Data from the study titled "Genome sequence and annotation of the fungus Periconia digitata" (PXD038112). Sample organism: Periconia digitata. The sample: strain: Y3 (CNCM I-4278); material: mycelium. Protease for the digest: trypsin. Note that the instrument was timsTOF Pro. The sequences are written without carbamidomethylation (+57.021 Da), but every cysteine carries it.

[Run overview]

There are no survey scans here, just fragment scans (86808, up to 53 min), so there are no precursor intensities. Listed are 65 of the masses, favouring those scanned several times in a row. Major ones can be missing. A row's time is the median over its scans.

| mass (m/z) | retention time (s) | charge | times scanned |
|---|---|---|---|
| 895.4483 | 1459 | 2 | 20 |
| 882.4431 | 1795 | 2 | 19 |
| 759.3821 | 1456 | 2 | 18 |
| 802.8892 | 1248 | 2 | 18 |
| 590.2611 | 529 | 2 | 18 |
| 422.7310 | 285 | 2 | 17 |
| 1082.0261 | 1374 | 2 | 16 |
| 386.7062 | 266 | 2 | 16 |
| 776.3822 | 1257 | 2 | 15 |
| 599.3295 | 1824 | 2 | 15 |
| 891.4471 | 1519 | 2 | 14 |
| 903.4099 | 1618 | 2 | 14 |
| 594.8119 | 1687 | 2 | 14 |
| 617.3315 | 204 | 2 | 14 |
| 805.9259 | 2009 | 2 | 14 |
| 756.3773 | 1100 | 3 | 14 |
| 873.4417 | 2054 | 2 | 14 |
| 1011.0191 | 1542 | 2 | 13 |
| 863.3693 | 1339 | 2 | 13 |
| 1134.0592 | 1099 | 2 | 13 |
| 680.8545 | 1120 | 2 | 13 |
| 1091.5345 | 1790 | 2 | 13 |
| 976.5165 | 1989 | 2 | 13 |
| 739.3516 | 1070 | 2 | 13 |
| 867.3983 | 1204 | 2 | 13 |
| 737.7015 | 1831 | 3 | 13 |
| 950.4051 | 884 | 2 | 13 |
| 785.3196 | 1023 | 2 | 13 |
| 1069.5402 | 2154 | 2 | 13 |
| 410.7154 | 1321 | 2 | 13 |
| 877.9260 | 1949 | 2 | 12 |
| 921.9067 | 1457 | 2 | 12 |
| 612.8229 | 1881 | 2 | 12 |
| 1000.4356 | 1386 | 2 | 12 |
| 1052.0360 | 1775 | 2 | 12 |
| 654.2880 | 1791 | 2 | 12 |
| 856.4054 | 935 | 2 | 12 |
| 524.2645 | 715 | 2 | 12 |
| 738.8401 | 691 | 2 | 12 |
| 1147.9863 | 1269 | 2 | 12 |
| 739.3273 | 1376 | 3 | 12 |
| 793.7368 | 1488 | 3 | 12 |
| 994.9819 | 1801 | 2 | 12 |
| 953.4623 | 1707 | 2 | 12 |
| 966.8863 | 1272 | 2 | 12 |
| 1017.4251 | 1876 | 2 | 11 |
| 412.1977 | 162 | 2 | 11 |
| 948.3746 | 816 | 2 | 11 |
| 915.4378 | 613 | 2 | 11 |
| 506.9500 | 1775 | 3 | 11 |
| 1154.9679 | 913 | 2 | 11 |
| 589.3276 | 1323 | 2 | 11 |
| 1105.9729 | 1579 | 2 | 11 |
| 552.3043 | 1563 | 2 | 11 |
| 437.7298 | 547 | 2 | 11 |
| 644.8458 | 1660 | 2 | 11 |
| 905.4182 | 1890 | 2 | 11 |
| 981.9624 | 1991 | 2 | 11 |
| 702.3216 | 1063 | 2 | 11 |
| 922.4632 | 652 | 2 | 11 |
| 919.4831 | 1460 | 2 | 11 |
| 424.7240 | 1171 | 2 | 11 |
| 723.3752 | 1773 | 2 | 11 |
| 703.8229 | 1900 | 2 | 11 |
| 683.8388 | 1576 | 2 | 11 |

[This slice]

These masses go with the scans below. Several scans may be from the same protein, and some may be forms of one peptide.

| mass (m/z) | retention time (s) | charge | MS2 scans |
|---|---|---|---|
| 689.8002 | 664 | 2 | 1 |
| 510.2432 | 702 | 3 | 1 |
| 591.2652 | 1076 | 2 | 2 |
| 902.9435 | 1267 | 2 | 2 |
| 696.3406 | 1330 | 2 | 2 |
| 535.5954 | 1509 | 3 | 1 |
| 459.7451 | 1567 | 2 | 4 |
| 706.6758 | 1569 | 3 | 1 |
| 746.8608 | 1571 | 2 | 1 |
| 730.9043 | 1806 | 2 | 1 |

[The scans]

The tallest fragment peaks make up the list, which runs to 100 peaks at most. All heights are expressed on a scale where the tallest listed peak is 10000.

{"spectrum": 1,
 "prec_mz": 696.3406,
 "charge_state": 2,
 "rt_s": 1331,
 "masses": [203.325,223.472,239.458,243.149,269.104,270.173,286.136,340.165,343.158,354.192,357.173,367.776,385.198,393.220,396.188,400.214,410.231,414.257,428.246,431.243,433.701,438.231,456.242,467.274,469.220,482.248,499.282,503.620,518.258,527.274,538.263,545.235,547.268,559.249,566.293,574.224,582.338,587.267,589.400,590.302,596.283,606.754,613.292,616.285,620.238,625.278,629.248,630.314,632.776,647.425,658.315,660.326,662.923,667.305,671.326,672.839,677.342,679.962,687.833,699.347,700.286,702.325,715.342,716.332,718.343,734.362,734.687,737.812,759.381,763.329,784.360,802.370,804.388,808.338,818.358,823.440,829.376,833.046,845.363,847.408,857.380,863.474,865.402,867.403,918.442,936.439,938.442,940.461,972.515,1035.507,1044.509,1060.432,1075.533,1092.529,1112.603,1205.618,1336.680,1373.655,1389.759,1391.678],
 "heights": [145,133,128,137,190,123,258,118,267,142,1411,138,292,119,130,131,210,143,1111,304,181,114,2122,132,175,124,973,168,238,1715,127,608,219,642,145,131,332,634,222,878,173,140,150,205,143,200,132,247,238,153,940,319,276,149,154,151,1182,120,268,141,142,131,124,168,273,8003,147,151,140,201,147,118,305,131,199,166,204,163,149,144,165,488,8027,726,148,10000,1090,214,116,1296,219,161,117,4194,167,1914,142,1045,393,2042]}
Peptide candidates:
1. ADIGVAMGSGTDVAK: secure, 99%
Source protein: Calcium-transporting ATPase (PDIGIT_LOCUS15074, A0A9W4UU39)
Annotation:
677.342 y7
734.362 y8
865.402 y9
936.439 y10
1035.507 y11
518.258 y11++
1092.529 y12
1205.618 y13
357.173 b4
456.242 b5
527.274 b6
658.315 b7
715.342 b8
802.370 b9
438.231 b5-H2O
784.360 b9-H2O
428.246 a5
499.282 a6
687.833 prec-NH3++
1391.678 prec
286.136 int(DIG)

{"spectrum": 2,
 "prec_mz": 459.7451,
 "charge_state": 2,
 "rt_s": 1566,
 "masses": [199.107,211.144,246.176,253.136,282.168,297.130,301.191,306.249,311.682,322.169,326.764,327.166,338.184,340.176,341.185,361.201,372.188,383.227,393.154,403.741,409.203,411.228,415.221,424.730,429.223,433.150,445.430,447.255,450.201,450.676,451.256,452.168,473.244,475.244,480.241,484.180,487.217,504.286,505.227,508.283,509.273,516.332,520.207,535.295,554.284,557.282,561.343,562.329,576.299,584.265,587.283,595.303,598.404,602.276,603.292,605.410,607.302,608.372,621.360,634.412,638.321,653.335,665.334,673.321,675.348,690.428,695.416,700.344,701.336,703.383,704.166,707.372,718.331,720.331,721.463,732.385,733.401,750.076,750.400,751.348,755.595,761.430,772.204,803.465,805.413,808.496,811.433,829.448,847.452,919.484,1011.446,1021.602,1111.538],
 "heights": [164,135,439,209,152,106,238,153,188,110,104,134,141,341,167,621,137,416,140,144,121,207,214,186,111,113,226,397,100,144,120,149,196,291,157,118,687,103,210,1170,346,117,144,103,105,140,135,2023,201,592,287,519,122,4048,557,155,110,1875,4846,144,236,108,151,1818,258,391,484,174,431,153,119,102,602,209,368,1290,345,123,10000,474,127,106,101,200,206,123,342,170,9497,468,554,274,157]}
Peptide candidates:
1. APELFDVK: secure, 99%
Source protein: non-specific serine/threonine protein kinase (PDIGIT_LOCUS1781, A0A9W4XEC0)
Annotation:
361.201 y3
508.283 y4
621.360 y5
750.400 y6
847.452 y7
411.228 b4
673.321 b6
732.385 y6-H2O
829.448 y7-H2O
415.221 y7-H2O++
383.227 a4
505.227 int(ELFD)

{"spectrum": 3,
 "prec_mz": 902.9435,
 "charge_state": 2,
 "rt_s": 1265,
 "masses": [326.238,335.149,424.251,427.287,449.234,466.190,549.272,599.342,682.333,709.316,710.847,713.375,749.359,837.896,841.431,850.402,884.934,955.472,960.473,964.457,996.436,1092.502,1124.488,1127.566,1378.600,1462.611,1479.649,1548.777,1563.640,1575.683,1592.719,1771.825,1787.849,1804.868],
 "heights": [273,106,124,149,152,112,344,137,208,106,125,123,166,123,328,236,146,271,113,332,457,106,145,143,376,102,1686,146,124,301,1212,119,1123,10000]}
Peptide candidates:
1. IVITGDNQNTAETICR: secure, 99%
Source protein: Calcium-transporting ATPase (PDIGIT_LOCUS15074, A0A9W4UU39)
Annotation:
335.149 y2
549.272 y4
749.359 y6
850.402 y7
964.457 y8
1092.502 y9
1378.600 y12
1479.649 y13
1592.719 y14
326.238 b3
427.287 b4
599.342 b6
713.375 b7
841.431 b8
955.472 b9
1127.566 b11
1462.611 y13-NH3
1575.683 y14-NH3
837.896 y15-NH3++
1804.868 prec

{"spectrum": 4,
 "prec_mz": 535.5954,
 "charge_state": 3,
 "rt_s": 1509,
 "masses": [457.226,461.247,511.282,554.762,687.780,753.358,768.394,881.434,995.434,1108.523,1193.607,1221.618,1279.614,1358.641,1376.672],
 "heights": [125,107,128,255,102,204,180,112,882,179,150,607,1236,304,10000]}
Peptide candidates:
1. VEPGERPDVDELIH: uncertain, 60%
Source protein: non-specific serine/threonine protein kinase (PDIGIT_LOCUS1781, A0A9W4XEC0), if the peptide is right
Annotation:
511.282 y4
1279.614 y11
1376.672 y12
753.358 y13++
457.226 int(VDEL)

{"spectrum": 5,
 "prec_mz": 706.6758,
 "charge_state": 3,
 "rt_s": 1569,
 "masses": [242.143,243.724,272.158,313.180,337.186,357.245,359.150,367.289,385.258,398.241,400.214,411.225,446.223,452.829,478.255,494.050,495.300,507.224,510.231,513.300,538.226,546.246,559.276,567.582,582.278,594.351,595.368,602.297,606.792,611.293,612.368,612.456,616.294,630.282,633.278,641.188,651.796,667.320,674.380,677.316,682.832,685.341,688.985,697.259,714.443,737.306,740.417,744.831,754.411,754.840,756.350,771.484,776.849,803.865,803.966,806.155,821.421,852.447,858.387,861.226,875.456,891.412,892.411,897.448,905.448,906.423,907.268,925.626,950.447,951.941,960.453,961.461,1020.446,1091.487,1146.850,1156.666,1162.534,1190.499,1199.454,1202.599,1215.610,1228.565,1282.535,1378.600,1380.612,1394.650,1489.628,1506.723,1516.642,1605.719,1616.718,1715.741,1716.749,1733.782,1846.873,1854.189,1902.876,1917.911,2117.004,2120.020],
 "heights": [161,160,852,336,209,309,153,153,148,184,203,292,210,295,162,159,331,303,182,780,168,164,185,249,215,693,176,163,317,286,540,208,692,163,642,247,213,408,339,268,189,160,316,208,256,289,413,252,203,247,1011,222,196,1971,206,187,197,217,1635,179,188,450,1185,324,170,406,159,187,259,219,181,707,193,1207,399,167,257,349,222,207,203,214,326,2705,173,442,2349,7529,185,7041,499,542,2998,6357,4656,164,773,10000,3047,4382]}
Peptide candidates:
1. SLALQVQDTAAEHSTMPYR: secure, 99%
Source protein: non-specific serine/threonine protein kinase (PDIGIT_LOCUS1781, A0A9W4XEC0)
Annotation:
667.320 y5
891.412 y7
1020.446 y8
1091.487 y9
546.246 y9++
1162.534 y10
1378.600 y12
1605.719 y14
1733.782 y15
1846.873 y16
616.294 y16+++
1917.911 y17
272.158 b3
513.300 b5
612.368 b6
740.417 b7
682.832 b13++
1489.628 y13-NH3
744.831 y13-H2O++
1715.741 y15-H2O
1716.749 y15-NH3
858.387 y15-H2O++
950.447 y17-H2O++
594.351 b6-H2O

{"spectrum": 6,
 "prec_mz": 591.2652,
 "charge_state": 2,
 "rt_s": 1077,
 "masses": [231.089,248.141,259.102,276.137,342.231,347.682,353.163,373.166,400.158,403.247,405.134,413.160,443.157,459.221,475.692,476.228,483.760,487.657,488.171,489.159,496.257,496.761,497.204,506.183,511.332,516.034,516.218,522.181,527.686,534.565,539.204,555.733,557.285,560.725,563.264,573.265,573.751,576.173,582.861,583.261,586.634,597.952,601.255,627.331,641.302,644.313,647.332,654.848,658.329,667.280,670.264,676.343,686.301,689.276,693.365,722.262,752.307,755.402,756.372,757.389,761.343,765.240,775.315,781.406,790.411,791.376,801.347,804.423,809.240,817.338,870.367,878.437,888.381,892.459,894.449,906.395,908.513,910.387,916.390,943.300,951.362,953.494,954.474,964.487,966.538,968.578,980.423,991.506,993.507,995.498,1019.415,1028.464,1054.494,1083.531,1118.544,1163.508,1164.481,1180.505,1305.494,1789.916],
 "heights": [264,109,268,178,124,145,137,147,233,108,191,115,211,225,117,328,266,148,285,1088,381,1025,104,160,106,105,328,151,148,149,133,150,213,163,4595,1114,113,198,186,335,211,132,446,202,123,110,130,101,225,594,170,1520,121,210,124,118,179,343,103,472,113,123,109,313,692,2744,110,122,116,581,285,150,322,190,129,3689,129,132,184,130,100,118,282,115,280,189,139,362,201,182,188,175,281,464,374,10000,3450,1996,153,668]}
Peptide candidates:
1. QFDDLSEAEK: secure, 99%
Source protein: Calcium-transporting ATPase (PDIGIT_LOCUS15074, A0A9W4UU39)
Annotation:
476.228 y4
563.264 y5
676.343 y6
791.376 y7
276.137 b2
506.183 b4
906.395 b8
658.329 y6-H2O
259.102 b2-NH3
488.171 b4-H2O
489.159 b4-NH3
601.255 b5-H2O
689.276 b6-NH3
817.338 b7-H2O
888.381 b8-H2O
248.141 a2

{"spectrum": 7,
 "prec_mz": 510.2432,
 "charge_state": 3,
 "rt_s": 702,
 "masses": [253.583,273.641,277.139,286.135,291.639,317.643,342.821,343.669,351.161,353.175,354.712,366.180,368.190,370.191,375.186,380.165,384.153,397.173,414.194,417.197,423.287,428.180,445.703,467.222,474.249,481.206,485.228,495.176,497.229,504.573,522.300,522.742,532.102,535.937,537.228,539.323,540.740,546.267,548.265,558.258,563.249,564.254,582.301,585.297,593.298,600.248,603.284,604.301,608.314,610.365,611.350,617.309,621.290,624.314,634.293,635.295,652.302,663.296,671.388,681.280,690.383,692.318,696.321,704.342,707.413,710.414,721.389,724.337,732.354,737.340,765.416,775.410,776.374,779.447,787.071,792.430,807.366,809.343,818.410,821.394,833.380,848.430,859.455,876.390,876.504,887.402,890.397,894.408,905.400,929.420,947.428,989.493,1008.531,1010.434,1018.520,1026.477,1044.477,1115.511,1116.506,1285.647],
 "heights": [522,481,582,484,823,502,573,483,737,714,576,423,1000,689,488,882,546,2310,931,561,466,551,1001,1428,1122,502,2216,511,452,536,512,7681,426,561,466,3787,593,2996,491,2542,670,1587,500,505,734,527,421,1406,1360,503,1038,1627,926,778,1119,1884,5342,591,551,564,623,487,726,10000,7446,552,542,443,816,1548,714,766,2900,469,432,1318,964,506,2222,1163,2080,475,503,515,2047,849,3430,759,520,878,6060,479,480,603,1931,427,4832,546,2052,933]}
Peptide candidates:
1. QDGIAPGGESAYAHR: secure, 99%
Source protein: non-specific serine/threonine protein kinase (PDIGIT_LOCUS1781, A0A9W4XEC0)
Annotation:
546.267 y4
273.641 y4++
617.309 y5
704.342 y6
833.380 y7
417.197 y7++
890.397 y8
445.703 y8++
947.428 y9
1044.477 y10
522.742 y10++
1115.511 y11
558.258 y11++
414.194 b4
485.228 b5
696.321 b8
366.180 y3-NH3
343.669 y6-H2O++
929.420 y9-H2O
1026.477 y10-H2O
692.318 y14-NH3++
397.173 b4-NH3
467.222 b5-H2O
621.290 b7-H2O
807.366 b9-H2O
504.573 prec-NH3+++
286.135 int(DGI)

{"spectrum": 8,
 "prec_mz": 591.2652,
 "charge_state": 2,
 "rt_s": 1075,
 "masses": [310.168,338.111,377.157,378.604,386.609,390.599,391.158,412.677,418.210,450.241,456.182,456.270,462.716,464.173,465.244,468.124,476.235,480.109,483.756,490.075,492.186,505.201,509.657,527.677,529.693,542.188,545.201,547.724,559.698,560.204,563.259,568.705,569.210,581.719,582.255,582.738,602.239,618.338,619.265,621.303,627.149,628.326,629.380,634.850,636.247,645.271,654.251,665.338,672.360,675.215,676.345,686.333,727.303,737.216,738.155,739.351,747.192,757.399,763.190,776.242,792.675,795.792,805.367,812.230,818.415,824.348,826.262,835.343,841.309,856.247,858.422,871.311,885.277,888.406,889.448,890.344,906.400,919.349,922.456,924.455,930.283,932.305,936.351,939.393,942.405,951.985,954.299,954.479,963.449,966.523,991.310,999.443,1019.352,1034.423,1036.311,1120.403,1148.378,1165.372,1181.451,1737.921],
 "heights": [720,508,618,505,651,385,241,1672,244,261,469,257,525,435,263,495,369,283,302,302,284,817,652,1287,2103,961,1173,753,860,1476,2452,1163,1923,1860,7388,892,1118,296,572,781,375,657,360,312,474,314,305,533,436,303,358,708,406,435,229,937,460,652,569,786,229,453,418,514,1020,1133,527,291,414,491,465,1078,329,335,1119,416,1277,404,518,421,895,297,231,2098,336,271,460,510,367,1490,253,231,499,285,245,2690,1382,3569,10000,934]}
The same precursor as scan 6 and at about the same time. The peaks in common include that scan's y4, y5 and y6.
Peptide candidates:
1. QFDDLSEAEK: secure, 99%
Source protein: Calcium-transporting ATPase (PDIGIT_LOCUS15074, A0A9W4UU39)
Annotation:
476.235 y4
563.259 y5
676.345 y6
906.400 y8
391.158 b3
619.265 b5
835.343 b7
888.406 y8-H2O
602.239 b5-NH3
582.255 prec-H2O++

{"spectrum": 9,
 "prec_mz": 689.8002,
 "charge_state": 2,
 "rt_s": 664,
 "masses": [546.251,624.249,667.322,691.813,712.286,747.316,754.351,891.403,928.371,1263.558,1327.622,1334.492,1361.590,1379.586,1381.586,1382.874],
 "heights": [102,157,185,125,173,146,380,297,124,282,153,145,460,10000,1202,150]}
Against scan 5, the neutral mass is about 739.42 Da lighter. The peaks in common include scan 5's y5, y7 and y9++.
Peptide candidates:
1. DTAAEHSTMPYR: probable, 90%
Source protein: non-specific serine/threonine protein kinase (PDIGIT_LOCUS1781, A0A9W4XEC0)
Annotation:
667.322 y5
754.351 y6
891.403 y7
546.251 y9++
1263.558 y11
712.286 b7

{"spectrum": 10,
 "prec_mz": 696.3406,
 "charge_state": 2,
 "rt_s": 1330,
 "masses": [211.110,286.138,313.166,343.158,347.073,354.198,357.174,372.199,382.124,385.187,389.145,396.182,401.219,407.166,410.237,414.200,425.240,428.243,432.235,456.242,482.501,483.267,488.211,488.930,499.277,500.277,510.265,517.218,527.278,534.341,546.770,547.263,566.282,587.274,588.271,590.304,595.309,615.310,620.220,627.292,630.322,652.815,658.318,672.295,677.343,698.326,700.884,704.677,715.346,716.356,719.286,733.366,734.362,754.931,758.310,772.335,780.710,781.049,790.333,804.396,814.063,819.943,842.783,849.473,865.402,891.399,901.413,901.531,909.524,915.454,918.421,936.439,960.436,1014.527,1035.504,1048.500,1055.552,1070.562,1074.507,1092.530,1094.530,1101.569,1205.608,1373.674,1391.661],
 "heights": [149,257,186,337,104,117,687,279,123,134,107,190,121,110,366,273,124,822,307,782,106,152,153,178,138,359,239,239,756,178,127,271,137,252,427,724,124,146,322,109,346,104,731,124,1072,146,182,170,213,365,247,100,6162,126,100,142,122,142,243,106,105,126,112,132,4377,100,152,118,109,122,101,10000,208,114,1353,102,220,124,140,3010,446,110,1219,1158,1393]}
The same precursor as scan 1 and at about the same time. The peaks in common include scan 1's b8, y7, y8, y9, y10, y11, y12 and y13.
Peptide candidates:
1. ADIGVAMGSGTDVAK: secure, 99%
Source protein: Calcium-transporting ATPase (PDIGIT_LOCUS15074, A0A9W4UU39)
Annotation:
590.304 y6
677.343 y7
734.362 y8
865.402 y9
936.439 y10
1035.504 y11
1092.530 y12
546.770 y12++
1205.608 y13
357.174 b4
456.242 b5
527.278 b6
658.318 b7
715.346 b8
960.436 b11
716.356 y8-H2O
918.421 y10-H2O
1074.507 y12-H2O
630.322 a7
286.138 int(DIG)

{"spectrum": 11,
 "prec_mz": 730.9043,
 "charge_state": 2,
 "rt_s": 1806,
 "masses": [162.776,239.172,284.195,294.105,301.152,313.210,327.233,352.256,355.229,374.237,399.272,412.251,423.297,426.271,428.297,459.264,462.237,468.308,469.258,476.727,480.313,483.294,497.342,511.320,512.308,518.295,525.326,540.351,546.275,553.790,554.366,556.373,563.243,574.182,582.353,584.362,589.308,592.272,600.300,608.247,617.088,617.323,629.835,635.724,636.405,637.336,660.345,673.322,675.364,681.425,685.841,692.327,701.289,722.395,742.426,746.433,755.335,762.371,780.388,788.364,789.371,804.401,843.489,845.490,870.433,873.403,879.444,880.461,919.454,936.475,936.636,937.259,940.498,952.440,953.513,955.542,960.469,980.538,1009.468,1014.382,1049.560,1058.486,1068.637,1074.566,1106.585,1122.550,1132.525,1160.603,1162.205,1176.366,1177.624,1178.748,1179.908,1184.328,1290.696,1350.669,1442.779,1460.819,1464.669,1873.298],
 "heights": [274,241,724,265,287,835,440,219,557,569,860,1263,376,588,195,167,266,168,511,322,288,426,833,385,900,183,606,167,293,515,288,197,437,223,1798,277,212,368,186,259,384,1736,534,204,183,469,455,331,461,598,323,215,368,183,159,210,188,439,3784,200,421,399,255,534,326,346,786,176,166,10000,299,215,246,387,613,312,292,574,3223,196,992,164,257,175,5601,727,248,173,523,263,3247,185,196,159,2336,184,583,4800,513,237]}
Peptide candidates:
1. AVLAGLGVYQDGVAK: secure, 99%
Source protein: Chitin synthase (PDIGIT_LOCUS712, A0A9W4U3H8)
Annotation:
374.237 y4
617.323 y6
780.388 y7
879.444 y8
936.475 y9
1049.560 y10
1106.585 y11
553.790 y11++
1177.624 y12
589.308 y12++
1290.696 y13
284.195 b3
355.229 b4
412.251 b5
525.326 b6
582.353 b7
681.425 b8
600.300 y6-NH3
762.371 y7-H2O
919.454 y9-NH3
1160.603 y12-NH3
637.336 y13-NH3++
497.342 a6
554.366 a7
722.395 prec-NH3++

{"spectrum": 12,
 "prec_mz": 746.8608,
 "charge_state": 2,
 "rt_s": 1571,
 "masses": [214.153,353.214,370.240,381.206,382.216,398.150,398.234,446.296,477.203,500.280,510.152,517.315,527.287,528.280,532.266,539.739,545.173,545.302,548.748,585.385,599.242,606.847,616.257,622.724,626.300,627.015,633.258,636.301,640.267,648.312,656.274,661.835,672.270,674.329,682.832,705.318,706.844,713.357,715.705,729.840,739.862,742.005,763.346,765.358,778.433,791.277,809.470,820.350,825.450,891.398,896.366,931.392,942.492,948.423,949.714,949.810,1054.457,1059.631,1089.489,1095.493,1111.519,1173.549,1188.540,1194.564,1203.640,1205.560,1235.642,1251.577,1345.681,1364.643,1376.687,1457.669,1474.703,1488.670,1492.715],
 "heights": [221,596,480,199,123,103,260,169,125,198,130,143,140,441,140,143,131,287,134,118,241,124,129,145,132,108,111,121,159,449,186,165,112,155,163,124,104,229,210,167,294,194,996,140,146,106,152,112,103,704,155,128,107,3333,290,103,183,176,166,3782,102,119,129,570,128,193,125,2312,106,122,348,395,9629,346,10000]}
Peptide candidates:
1. QIGVFGQDEDVTGK: secure, 99%
Source protein: Calcium-transporting ATPase (PDIGIT_LOCUS15074, A0A9W4UU39)
Annotation:
648.312 y6
763.346 y7
891.398 y8
948.423 y9
1095.493 y10
1194.564 y11
1251.577 y12
626.300 y12++
1364.643 y13
682.832 y13++
398.234 b4
545.302 b5
1089.489 b10
1188.540 b11
931.392 y9-NH3
539.739 y10-NH3++
674.329 y13-NH3++
381.206 b4-NH3
527.287 b5-H2O
528.280 b5-NH3
713.357 b7-NH3
214.153 a2
370.240 a4
1492.715 prec

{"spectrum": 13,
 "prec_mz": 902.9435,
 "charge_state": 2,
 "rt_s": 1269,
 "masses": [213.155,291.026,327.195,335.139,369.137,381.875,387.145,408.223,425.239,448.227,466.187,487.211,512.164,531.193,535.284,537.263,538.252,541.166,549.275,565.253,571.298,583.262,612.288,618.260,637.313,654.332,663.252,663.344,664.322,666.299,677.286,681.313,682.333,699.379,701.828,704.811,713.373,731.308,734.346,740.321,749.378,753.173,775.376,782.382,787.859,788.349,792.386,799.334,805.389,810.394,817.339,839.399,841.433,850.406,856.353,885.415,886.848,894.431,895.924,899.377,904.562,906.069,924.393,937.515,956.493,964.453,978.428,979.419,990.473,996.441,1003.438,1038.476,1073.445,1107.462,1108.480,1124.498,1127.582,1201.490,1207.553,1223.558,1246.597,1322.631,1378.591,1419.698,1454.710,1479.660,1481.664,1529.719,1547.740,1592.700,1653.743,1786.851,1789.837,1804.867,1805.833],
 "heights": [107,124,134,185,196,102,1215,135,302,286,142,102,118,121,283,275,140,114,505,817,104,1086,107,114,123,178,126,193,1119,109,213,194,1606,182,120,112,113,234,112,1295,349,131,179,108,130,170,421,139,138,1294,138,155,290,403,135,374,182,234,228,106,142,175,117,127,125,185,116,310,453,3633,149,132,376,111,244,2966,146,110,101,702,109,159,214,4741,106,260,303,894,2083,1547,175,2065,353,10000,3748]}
The same precursor as scan 3 and at about the same time. The peaks in common include scan 3's b8, b11, y4, y7, y8, y12, y13 and y14.
Peptide candidates:
1. IVITGDNQNTAETICR: favoured, 70%
Source protein: Calcium-transporting ATPase (PDIGIT_LOCUS15074, A0A9W4UU39), if the peptide is right
Annotation:
448.227 y3
549.275 y4
850.406 y7
964.453 y8
1378.591 y12
1479.660 y13
740.321 y13++
1592.700 y14
213.155 b2
713.373 b7
841.433 b8
1127.582 b11
538.252 y9-NH3++
731.308 y13-H2O++
787.859 y14-H2O++
788.349 y14-NH3++
894.431 prec-NH3++
1804.867 prec

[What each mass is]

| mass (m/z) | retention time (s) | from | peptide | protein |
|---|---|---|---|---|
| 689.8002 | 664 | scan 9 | DTAAEHSTMPYR | non-specific serine/threonine protein kinase (A0A9W4XEC0) |
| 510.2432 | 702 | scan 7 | QDGIAPGGESAYAHR | non-specific serine/threonine protein kinase (A0A9W4XEC0) |
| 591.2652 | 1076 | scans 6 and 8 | QFDDLSEAEK | Calcium-transporting ATPase (A0A9W4UU39) |
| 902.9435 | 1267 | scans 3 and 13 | IVITGDNQNTAETICR | Calcium-transporting ATPase (A0A9W4UU39) |
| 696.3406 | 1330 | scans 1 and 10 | ADIGVAMGSGTDVAK | Calcium-transporting ATPase (A0A9W4UU39) |
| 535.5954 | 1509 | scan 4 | VEPGERPDVDELIH (uncertain) | non-specific serine/threonine protein kinase (A0A9W4XEC0), if the peptide is right |
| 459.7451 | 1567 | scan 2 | APELFDVK | non-specific serine/threonine protein kinase (A0A9W4XEC0) |
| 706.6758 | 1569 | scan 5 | SLALQVQDTAAEHSTMPYR | non-specific serine/threonine protein kinase (A0A9W4XEC0) |
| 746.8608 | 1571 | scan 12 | QIGVFGQDEDVTGK | Calcium-transporting ATPase (A0A9W4UU39) |
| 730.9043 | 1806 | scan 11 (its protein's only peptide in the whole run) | AVLAGLGVYQDGVAK | Chitin synthase (A0A9W4U3H8) (rests on one peptide) |

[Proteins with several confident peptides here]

- Scans 1, 3, 6, 8, 10 and 12: 4 peptides of Calcium-transporting ATPase (PDIGIT_LOCUS15074, A0A9W4UU39). These scans cover residues 616-645, 651-660 and 708-722 of its 1009 residues. Scan 13 may belong here too.
- Scans 2, 5, 7 and 9: 4 peptides of non-specific serine/threonine protein kinase (PDIGIT_LOCUS1781, A0A9W4XEC0). These scans cover residues 227-241 and 276-302 of its 411 residues. Scan 4 may belong here too.